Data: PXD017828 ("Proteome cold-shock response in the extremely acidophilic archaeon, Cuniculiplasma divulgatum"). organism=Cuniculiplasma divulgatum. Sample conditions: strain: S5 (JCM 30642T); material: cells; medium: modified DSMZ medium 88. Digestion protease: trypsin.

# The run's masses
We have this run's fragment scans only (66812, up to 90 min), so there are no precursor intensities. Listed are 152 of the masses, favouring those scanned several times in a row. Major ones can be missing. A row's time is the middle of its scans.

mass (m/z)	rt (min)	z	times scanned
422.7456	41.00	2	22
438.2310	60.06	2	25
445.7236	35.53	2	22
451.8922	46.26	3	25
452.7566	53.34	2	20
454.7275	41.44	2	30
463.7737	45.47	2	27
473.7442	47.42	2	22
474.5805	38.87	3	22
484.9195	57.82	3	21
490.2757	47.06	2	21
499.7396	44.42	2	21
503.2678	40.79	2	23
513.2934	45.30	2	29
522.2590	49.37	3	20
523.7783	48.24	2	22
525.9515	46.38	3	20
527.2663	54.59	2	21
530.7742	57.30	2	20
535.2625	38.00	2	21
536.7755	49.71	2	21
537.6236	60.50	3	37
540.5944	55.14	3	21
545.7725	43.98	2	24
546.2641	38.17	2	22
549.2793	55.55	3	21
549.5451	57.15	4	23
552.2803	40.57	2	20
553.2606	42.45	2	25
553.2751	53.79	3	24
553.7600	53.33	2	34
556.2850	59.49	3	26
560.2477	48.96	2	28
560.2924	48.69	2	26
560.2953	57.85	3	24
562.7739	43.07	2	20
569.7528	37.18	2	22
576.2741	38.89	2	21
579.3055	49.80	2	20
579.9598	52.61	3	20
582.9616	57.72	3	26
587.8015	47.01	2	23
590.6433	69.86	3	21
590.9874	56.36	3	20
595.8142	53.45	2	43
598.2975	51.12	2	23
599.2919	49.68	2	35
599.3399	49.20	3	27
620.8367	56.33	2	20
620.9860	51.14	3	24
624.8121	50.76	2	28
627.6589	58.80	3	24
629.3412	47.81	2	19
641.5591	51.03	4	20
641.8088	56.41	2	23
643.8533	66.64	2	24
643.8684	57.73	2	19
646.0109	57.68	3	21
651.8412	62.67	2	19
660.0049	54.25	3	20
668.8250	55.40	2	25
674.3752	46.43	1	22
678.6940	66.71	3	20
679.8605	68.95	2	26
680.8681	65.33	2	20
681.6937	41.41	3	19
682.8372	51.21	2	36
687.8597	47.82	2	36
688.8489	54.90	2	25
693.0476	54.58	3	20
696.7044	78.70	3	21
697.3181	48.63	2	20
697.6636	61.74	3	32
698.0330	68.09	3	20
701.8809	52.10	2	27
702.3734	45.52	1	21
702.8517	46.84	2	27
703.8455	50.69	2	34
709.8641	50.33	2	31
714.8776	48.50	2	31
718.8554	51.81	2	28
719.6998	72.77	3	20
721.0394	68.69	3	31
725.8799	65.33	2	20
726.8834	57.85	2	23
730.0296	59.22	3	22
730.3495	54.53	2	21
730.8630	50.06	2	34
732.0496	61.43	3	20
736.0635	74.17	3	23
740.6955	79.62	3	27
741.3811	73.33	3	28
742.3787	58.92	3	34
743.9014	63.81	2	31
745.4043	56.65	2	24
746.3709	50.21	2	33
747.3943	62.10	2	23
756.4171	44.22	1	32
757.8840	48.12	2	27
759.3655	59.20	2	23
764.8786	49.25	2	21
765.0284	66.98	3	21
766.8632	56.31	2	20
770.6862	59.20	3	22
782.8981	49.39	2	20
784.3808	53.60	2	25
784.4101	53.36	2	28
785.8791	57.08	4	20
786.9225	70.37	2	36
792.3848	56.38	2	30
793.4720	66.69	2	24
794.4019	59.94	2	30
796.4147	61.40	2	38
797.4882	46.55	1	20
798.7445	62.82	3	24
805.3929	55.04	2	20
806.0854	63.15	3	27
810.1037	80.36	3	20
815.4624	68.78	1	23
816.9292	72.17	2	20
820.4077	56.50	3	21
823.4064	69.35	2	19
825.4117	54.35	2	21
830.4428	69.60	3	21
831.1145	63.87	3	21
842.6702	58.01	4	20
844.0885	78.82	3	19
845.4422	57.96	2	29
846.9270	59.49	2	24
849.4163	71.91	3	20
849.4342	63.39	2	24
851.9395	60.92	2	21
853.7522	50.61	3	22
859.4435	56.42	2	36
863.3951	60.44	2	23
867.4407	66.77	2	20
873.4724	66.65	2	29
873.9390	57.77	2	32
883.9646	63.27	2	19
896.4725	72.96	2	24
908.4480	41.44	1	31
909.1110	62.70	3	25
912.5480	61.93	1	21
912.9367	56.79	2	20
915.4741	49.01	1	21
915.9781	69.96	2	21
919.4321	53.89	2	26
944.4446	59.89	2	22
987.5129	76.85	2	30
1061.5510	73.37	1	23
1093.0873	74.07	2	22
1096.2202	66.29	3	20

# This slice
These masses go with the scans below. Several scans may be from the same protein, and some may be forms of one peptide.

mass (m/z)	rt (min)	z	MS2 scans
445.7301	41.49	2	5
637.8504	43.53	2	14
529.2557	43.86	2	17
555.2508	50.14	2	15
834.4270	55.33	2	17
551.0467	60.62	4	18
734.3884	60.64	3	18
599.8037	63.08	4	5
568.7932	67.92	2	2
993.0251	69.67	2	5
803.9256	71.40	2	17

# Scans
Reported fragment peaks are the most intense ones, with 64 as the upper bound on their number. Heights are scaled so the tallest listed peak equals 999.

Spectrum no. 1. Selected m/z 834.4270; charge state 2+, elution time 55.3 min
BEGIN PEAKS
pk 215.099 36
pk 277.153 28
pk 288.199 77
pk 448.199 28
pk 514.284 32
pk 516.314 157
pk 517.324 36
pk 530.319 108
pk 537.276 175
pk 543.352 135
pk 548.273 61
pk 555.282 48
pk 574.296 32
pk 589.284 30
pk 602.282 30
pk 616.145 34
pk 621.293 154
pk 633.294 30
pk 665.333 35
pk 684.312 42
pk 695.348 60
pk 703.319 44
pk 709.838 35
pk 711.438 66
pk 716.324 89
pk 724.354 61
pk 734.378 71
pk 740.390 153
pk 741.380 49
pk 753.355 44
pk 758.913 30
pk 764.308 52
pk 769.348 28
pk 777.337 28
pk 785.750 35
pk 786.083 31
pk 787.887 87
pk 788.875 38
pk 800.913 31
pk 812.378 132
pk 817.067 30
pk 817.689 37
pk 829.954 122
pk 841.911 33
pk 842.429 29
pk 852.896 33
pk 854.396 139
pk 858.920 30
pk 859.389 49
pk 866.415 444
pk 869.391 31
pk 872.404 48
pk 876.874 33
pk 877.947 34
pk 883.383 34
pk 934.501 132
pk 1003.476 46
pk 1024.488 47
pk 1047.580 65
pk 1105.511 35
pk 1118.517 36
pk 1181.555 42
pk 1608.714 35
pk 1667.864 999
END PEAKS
Possible identities:
* IYTNEISIIGSTGGSR (confidence 90%)
Peaks accounted for: {"b2": 277.15, "b5": 621.29, "b6": 734.38, "b8": 934.50, "b9": 1047.58, "p": 1667.86}

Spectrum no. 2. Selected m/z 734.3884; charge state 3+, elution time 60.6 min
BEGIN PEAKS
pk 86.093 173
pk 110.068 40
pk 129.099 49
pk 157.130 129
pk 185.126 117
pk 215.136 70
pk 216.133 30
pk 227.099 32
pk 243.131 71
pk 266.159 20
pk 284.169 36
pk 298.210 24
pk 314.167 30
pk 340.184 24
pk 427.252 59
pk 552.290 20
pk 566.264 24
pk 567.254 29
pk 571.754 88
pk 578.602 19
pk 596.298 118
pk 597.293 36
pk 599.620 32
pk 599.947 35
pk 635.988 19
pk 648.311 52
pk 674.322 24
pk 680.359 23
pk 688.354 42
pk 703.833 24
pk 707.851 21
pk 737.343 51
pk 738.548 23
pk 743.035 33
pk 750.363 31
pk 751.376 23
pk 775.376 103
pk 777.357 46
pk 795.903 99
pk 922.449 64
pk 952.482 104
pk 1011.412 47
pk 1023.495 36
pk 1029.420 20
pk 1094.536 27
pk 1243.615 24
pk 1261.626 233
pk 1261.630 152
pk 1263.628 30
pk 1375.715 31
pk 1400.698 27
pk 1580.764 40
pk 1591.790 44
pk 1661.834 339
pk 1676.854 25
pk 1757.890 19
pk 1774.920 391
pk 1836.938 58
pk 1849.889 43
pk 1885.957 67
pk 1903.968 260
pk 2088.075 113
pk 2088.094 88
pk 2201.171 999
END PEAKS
Possible identities:
* IAIELANSKPELFTENFHK (confidence 99%)
Peaks accounted for: {"a2": 157.13, "b2": 185.13, "SK internal": 216.13, "y2": 284.17, "b3": 298.21, "b4": 427.25, "y5": 674.32, "y6": 775.38, "y13++": 795.90, "y7": 922.45, "y16++": 952.48, "y10-H2O": 1243.62, "y10": 1261.63, "y14": 1661.83, "y15-NH3": 1757.89, "y15": 1774.92, "y16-H2O": 1885.96, "y16": 1903.97, "y18": 2088.08, "p": 2201.17}

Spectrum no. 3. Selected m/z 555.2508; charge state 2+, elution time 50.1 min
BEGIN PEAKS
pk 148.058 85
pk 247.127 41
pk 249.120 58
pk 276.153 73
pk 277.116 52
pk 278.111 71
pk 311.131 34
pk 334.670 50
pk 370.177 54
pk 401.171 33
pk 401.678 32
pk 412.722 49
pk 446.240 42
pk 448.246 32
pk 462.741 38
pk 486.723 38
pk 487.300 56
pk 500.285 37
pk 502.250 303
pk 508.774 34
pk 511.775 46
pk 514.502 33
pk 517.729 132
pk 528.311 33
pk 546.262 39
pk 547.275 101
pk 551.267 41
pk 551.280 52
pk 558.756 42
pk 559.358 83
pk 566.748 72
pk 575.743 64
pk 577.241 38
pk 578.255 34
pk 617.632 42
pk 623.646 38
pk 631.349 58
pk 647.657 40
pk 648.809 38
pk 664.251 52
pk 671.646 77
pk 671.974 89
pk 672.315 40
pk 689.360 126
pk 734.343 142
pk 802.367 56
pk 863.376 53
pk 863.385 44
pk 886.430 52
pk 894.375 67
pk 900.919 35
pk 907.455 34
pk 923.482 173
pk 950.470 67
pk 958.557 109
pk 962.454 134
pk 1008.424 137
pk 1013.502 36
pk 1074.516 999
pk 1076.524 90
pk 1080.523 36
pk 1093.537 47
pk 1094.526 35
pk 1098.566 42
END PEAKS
Possible identities:
* EAEFTGEVVE (confidence 90%)
Peaks accounted for: {"y1": 148.06, "y2": 247.13, "b5": 578.26, "b8": 863.38, "b9": 962.45}

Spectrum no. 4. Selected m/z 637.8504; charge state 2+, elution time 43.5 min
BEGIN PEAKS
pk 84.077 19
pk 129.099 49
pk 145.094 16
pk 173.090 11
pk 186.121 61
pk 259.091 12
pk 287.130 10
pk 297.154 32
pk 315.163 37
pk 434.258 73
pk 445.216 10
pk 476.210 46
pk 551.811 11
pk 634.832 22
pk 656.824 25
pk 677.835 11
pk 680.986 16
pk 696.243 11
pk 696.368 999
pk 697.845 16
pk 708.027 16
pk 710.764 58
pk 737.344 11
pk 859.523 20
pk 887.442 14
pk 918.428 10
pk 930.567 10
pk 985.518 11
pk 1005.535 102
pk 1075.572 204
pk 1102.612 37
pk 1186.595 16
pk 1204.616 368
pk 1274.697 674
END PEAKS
Possible identities:
* KGETNIKDIEK (confidence 60%)
Peaks accounted for: {"b2": 186.12, "b3-H2O": 297.15, "b3": 315.16, "p": 1274.70}

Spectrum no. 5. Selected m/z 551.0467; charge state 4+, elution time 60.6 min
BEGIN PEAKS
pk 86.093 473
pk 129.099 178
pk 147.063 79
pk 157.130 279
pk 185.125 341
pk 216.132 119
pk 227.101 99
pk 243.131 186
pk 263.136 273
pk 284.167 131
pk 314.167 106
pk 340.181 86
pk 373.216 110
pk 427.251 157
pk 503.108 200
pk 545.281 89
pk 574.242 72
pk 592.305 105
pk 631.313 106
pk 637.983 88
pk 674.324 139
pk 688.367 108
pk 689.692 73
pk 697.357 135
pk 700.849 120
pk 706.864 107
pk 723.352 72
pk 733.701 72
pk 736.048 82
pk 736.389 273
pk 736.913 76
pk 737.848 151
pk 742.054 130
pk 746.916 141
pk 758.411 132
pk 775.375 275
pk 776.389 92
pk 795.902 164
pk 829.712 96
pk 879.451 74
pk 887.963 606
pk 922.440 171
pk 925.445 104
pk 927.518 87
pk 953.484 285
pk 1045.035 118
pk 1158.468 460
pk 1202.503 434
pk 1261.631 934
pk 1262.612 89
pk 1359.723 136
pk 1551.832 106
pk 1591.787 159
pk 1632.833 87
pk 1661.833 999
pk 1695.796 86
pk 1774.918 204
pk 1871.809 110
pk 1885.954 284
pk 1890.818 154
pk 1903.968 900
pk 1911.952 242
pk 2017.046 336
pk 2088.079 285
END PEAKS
The same neutral mass as scan 2, at another charge and at about the same time. Recurring here: that scan's y6, y7, y10, y13++, y14, y15, y16 and y18.
Possible identities:
* IAIELANSKPELFTENFHK (confidence 99%)
Peaks accounted for: {"b2": 185.13, "PE internal": 227.10, "y2": 284.17, "b4": 427.25, "y4": 545.28, "y15+++": 592.31, "y10++": 631.31, "y5": 674.32, "y6": 775.38, "y13++": 795.90, "y15-NH3++": 879.45, "y15++": 887.96, "y7": 922.44, "y10": 1261.63, "y14": 1661.83, "y15": 1774.92, "y16-H2O": 1885.95, "y16": 1903.97, "y17": 2017.05, "y18": 2088.08}

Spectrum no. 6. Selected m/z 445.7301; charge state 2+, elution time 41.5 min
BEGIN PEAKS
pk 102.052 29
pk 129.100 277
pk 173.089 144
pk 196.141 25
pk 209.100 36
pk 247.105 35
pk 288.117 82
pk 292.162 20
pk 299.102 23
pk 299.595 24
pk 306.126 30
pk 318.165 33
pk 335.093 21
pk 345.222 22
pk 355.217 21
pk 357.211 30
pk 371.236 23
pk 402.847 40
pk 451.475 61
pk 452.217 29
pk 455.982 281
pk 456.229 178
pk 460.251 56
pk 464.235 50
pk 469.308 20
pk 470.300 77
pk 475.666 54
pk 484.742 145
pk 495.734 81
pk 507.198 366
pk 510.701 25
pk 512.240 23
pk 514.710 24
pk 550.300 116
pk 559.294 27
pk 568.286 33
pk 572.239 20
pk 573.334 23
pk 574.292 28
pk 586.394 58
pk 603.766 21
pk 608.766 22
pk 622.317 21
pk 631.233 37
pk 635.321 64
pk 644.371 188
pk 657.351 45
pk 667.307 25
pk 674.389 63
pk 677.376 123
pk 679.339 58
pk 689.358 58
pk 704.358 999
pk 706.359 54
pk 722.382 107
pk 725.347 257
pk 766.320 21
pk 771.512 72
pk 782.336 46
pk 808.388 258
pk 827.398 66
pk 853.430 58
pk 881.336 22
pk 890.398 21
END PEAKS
Possible identities:
* DTTIDIGR (confidence 90%)
Peaks accounted for: {"y3": 345.22, "y4": 460.25, "y5": 573.33, "y6-NH3": 657.35, "y6": 674.39}

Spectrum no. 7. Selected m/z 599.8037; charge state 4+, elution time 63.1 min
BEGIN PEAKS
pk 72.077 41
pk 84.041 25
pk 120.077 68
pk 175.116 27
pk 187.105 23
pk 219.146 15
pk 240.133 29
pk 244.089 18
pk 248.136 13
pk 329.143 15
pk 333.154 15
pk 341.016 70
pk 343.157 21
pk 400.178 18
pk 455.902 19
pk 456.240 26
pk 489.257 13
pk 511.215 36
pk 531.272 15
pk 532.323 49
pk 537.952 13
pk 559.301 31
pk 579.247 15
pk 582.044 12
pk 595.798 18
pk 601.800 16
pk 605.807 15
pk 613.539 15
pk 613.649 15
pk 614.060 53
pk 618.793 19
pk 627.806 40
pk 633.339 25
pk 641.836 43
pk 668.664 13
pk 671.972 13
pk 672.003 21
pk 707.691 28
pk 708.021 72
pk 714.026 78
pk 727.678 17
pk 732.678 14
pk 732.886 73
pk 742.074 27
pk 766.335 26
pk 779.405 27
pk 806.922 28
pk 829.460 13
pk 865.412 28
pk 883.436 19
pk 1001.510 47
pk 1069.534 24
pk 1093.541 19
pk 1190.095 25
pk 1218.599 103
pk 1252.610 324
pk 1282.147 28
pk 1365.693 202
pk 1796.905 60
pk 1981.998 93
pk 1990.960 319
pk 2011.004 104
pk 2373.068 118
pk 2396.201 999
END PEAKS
Possible identities:
* EYFAVQLREETSSIDPERAR (confidence 25%)
Peaks accounted for: {"y1": 175.12, "b4": 511.22}

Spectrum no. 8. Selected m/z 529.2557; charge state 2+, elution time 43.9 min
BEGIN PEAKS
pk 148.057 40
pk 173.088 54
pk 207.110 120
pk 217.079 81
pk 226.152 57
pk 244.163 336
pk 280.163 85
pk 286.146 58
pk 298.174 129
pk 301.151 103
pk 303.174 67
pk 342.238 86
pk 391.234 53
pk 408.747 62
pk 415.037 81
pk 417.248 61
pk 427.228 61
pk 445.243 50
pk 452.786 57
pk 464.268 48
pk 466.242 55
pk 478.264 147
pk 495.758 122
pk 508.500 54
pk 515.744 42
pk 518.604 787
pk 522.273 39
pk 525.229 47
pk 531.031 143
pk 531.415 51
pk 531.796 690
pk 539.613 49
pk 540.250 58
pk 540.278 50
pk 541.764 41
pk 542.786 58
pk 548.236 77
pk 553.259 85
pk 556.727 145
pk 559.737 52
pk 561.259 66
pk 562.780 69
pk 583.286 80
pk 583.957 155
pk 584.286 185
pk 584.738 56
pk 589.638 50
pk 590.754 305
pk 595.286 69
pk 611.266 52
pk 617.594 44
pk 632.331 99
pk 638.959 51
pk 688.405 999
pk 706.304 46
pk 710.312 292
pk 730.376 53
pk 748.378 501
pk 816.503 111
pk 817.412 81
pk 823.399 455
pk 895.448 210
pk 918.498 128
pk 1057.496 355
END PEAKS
Possible identities:
* AYLDEYGAR (confidence 90%)
Peaks accounted for: {"y4": 466.24, "y5": 595.29, "y6": 710.31, "y7": 823.40, "p": 1057.50}

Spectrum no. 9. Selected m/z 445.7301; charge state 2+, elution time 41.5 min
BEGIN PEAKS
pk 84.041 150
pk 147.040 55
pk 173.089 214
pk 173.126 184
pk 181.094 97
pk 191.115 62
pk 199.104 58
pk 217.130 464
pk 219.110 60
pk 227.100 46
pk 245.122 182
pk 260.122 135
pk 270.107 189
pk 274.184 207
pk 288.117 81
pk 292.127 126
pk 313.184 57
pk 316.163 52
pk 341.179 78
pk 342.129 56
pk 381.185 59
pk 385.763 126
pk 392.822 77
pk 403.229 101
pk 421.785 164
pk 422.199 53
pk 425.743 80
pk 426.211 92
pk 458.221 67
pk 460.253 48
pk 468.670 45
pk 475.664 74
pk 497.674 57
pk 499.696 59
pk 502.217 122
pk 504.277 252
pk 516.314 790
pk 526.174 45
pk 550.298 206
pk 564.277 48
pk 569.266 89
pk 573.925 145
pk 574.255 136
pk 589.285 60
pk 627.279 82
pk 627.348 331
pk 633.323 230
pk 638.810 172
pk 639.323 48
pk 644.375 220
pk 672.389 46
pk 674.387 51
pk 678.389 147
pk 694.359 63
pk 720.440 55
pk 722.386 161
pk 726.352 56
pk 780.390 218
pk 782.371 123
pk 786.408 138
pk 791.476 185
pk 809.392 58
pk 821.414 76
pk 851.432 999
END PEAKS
Possible identities:
* DTTIDIGR (confidence 90%)
Peaks accounted for: {"y4": 460.25, "y6": 674.39}

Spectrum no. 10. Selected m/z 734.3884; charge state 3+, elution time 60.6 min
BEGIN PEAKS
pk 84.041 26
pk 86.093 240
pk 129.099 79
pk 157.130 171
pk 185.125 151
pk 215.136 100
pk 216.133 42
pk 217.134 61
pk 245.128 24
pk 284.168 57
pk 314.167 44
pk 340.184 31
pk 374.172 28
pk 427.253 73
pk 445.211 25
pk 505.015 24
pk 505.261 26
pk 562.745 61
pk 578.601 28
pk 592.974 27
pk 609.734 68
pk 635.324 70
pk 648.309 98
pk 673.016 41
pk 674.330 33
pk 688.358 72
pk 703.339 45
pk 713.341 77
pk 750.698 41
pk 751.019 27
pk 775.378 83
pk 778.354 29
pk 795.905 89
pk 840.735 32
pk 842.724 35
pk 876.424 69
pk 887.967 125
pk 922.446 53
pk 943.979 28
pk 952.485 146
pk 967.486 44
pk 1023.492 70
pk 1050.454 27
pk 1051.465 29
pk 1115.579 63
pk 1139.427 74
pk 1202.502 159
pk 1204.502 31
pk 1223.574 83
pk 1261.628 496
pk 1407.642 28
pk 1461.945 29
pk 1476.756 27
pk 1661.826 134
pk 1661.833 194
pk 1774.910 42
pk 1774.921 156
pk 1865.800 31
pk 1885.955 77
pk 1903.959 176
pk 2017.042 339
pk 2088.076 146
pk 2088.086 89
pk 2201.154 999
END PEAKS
Same precursor as scan 2 and at about the same time. The peaks in common include scan 2's y7, y10, y13++, y14, y15, y16, y16++ and y18.
Possible identities:
* IAIELANSKPELFTENFHK (confidence 99%)
Peaks accounted for: {"b2": 185.13, "y2": 284.17, "b4": 427.25, "y16+++": 635.32, "y17+++": 673.02, "y5": 674.33, "y6": 775.38, "y13++": 795.91, "y15++": 887.97, "y7": 922.45, "y16-NH3++": 943.98, "y16++": 952.49, "y10": 1261.63, "y12": 1476.76, "y14": 1661.83, "y15": 1774.91, "y16-H2O": 1885.96, "y16": 1903.96, "y17": 2017.04, "y18": 2088.08, "p": 2201.15}

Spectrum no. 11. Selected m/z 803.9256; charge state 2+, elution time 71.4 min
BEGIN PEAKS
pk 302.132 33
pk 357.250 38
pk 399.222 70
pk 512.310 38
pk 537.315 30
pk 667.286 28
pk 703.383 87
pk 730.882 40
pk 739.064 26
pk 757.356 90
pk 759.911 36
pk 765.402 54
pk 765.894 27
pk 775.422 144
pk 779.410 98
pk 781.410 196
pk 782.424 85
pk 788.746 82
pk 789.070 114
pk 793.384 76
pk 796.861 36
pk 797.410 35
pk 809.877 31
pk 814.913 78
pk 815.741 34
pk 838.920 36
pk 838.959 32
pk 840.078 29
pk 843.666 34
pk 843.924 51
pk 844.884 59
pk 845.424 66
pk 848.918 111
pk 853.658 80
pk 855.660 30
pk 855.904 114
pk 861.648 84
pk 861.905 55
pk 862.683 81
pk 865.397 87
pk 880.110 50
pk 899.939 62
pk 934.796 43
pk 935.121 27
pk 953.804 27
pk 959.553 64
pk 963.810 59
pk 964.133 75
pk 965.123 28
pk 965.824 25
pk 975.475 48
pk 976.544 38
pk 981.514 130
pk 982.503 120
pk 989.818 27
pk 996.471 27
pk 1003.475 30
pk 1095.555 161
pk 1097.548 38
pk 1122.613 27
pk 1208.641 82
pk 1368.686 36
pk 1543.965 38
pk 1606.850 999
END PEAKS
Possible identities:
* ADIVINPLGGEFFSK (confidence 60%)
Peaks accounted for: {"b4": 399.22, "b5": 512.31, "y14-NH3++": 759.91, "y9": 981.51, "y10": 1095.56, "y11": 1208.64, "p": 1606.85}

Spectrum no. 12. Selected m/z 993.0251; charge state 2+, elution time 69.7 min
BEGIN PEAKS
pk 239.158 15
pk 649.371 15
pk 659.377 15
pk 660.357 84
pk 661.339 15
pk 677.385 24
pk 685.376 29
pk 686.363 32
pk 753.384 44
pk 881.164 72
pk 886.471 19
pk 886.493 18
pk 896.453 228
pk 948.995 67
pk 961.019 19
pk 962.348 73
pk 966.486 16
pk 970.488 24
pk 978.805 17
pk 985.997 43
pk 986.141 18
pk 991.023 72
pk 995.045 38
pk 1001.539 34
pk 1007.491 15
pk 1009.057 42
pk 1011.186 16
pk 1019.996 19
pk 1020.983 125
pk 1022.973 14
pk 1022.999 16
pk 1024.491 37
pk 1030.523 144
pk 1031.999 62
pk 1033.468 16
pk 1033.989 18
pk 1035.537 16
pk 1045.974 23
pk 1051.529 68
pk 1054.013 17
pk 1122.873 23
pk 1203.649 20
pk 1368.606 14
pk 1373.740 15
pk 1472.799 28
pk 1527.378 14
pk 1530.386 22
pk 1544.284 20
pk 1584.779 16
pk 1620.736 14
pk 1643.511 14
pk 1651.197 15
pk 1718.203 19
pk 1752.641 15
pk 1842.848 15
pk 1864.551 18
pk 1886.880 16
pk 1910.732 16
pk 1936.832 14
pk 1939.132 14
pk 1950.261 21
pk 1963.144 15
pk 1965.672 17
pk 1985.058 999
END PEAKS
Possible identities:
* VNPVMAGINPLDYNVIAGK (confidence 60%)
Peaks accounted for: {"y17++": 886.47, "b9": 896.45, "y11": 1203.65, "y13": 1373.74, "p": 1985.06}

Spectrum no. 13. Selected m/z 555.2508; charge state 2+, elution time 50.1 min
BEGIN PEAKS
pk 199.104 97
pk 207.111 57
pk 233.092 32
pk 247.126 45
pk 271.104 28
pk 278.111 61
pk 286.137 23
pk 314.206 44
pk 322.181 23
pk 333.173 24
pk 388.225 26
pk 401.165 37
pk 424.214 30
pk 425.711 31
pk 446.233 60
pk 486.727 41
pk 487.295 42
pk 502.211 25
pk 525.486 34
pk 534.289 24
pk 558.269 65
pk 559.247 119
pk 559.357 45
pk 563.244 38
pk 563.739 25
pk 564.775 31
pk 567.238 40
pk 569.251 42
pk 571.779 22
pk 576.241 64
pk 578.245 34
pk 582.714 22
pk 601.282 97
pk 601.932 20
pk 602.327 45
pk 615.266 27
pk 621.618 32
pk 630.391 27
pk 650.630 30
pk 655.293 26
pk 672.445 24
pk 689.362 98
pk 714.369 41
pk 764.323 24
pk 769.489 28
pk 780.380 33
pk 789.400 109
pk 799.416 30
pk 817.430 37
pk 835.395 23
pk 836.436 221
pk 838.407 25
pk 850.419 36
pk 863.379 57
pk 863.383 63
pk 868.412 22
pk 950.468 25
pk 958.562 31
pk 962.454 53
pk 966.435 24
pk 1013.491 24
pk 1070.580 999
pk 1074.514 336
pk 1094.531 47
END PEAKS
The same precursor as scan 3 and at about the same time. Shared peaks include that scan's b5, b8, b9 and y2.
Possible identities:
* EAEFTGEVVE (confidence 90%)
Peaks accounted for: {"y2": 247.13, "b5": 578.25, "b7": 764.32, "y7": 780.38, "b8": 863.38, "b9": 962.45}

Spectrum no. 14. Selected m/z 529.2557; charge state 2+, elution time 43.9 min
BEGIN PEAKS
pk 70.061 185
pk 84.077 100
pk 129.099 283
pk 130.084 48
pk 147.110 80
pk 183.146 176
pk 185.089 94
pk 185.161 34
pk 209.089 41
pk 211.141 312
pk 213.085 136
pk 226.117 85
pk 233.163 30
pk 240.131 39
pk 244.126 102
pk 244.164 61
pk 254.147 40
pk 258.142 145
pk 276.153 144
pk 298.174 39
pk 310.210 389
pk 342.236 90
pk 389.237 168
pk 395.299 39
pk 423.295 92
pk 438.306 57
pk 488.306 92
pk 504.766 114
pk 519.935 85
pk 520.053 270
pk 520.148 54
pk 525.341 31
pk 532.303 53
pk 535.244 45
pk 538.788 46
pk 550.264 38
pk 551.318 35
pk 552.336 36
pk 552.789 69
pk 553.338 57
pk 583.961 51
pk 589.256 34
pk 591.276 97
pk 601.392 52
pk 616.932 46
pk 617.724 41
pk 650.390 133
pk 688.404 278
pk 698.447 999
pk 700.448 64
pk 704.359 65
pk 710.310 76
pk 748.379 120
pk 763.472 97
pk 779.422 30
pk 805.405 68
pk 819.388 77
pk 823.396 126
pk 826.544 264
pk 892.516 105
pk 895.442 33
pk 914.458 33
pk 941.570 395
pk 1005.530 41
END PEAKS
Possible identities:
* AYLDEYGAR (confidence 90%)
Peaks accounted for: {"y6": 710.31, "y7": 823.40}

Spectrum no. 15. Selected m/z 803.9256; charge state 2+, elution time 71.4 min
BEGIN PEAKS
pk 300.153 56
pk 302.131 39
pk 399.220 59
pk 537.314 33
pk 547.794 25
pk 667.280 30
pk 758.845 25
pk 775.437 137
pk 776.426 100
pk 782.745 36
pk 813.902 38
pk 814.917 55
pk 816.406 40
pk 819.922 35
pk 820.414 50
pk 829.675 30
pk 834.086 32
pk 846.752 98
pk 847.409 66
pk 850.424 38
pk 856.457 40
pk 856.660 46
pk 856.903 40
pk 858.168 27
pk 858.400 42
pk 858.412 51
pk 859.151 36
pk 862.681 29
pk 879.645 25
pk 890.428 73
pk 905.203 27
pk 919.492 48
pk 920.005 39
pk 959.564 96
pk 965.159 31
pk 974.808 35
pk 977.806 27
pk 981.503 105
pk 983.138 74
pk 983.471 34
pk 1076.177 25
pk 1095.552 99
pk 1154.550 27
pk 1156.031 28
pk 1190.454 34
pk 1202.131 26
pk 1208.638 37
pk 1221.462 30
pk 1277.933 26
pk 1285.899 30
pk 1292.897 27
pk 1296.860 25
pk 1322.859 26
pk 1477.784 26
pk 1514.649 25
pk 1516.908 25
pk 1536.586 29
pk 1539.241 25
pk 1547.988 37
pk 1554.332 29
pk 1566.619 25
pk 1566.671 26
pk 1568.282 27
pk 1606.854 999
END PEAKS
Possible identities:
* ADIVINPLGGEFFSK (confidence 90%)
Peaks accounted for: {"b3": 300.15, "b4": 399.22, "y9": 981.50, "y10": 1095.55, "y11": 1208.64, "p": 1606.85}

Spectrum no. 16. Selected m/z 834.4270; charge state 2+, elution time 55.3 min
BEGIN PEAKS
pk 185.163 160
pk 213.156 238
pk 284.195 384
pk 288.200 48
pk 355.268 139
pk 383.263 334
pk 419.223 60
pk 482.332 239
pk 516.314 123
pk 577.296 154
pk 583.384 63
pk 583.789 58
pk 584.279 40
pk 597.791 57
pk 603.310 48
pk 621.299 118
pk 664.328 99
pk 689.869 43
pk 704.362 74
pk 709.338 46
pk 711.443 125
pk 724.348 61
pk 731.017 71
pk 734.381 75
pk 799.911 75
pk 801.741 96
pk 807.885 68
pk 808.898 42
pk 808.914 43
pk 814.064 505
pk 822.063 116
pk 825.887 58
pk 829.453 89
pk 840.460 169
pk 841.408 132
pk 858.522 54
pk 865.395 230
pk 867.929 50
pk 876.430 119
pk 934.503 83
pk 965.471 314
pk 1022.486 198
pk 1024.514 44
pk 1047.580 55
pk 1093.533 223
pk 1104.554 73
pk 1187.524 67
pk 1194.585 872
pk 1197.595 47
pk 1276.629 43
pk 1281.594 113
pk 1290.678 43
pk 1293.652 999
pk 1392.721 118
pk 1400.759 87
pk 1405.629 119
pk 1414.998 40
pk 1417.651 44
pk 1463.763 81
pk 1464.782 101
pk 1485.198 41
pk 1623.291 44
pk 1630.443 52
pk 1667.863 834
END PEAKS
Same precursor as scan 1 and at about the same time. Shared peaks include scan 1's b5, b6, b8 and b9.
Possible identities:
* IYTNEISIIGSTGGSR (confidence 90%)
Peaks accounted for: {"b5": 621.30, "b6": 734.38, "y9-H2O": 829.45, "b8": 934.50, "b9": 1047.58, "y13": 1290.68}

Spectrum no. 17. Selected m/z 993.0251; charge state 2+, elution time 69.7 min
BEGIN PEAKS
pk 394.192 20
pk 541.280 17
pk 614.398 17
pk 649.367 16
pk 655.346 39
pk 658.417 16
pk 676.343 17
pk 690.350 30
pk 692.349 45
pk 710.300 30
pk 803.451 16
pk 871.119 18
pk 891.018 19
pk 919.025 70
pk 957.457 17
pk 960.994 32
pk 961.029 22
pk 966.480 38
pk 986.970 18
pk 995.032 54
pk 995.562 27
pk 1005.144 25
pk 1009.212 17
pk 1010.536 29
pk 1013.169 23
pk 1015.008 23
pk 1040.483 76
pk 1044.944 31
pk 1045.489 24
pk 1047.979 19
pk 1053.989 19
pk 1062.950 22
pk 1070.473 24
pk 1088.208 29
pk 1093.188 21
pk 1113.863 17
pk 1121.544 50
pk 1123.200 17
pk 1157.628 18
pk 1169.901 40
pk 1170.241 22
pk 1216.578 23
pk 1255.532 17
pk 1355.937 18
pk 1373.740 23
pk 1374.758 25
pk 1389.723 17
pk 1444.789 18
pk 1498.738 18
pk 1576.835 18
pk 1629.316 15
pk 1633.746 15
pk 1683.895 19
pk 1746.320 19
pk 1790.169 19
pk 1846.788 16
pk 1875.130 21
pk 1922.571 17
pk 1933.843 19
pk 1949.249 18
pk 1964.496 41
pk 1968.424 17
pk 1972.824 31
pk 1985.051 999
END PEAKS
Possible identities:
* VNPVMAGINPLDYNVIAGK (confidence 60%)
Peaks accounted for: {"b5": 541.28, "y13": 1373.74, "y14": 1444.79, "b14": 1498.74, "p": 1985.05}

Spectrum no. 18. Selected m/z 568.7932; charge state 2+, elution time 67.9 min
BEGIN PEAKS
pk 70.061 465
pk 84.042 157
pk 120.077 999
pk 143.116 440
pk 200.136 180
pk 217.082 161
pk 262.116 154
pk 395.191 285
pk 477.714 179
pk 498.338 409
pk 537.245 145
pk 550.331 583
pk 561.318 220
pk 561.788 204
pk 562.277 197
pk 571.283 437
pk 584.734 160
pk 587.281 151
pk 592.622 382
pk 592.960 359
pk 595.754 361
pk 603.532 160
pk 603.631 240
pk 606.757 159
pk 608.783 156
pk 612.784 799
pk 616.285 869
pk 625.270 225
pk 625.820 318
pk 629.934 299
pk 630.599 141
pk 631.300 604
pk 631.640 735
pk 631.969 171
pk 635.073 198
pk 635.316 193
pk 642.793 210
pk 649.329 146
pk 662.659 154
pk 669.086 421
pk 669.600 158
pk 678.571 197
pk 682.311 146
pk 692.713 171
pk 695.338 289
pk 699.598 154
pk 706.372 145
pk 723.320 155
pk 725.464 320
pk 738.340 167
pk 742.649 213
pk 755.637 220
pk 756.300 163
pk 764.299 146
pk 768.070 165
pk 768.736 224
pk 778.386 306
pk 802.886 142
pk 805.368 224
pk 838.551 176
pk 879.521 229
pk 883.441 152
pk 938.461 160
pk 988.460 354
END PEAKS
Possible identities: no reliable match

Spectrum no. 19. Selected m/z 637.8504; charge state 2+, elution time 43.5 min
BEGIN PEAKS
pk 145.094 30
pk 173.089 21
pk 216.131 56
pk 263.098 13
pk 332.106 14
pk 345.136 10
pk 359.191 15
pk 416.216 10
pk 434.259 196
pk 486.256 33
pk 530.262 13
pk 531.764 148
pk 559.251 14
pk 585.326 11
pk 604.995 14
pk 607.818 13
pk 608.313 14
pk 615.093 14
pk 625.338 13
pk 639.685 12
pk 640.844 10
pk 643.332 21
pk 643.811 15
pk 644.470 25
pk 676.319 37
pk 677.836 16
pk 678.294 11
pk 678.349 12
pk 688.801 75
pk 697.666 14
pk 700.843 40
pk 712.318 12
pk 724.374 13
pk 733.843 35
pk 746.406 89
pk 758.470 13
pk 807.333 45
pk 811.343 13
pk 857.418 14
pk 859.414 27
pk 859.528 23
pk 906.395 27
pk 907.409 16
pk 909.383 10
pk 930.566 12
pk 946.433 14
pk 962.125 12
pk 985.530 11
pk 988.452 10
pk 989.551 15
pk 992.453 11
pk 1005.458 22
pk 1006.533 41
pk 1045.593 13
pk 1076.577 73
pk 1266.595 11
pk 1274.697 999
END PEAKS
Possible identities:
* KGETNIKDIEK (confidence 90%)
Peaks accounted for: {"b4": 416.22, "y4-H2O": 486.26, "b5": 530.26, "b6-H2O": 625.34, "b6": 643.33, "p": 1274.70}

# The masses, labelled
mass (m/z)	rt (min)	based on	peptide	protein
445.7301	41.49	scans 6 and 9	DTTIDIGR	NADPH:quinone reductase or related Zn-dependent oxidoreductase (A0A1N5SL27)
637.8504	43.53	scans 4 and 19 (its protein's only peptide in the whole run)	KGETNIKDIEK	Uncharacterized protein (A0A1N5VEA4) (rests on one peptide)
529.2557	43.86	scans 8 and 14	AYLDEYGAR	NADPH:quinone reductase or related Zn-dependent oxidoreductase (A0A1N5SL27)
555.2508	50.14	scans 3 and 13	EAEFTGEVVE	30S ribosomal protein S17e (A0A1N5V1F5)
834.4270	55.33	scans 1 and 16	IYTNEISIIGSTGGSR	NADPH:quinone reductase or related Zn-dependent oxidoreductase (A0A1N5SL27)
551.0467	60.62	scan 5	IAIELANSKPELFTENFHK	30S ribosomal protein S17e (A0A1N5V1F5)
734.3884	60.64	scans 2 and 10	IAIELANSKPELFTENFHK	30S ribosomal protein S17e (A0A1N5V1F5)
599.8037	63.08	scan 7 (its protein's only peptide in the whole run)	EYFAVQLREETSSIDPERAR (only a guess)	priL, if the peptide is right (rests on one peptide)
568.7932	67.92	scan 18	unlabelled	-
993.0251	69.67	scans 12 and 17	VNPVMAGINPLDYNVIAGK (uncertain)	NADPH:quinone reductase or related Zn-dependent oxidoreductase (A0A1N5SL27), if the peptide is right
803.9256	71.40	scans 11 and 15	ADIVINPLGGEFFSK	NADPH:quinone reductase or related Zn-dependent oxidoreductase (A0A1N5SL27)

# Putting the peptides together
- Scans 1, 6, 8, 9, 14, 15 and 16: 4 peptides of NADPH:quinone reductase or related Zn-dependent oxidoreductase (CSP5_0266, A0A1N5SL27). These scans cover residues 197-205, 219-233 and 254-277 of its 324 residues. Scans 11, 12 and 17 may belong here too.
- Scans 2, 3, 5, 10 and 13: 2 peptides of 30S ribosomal protein S17e (CPM_1175, A0A1N5V1F5). These scans cover residues 12-30 and 68-77 of its 77 residues.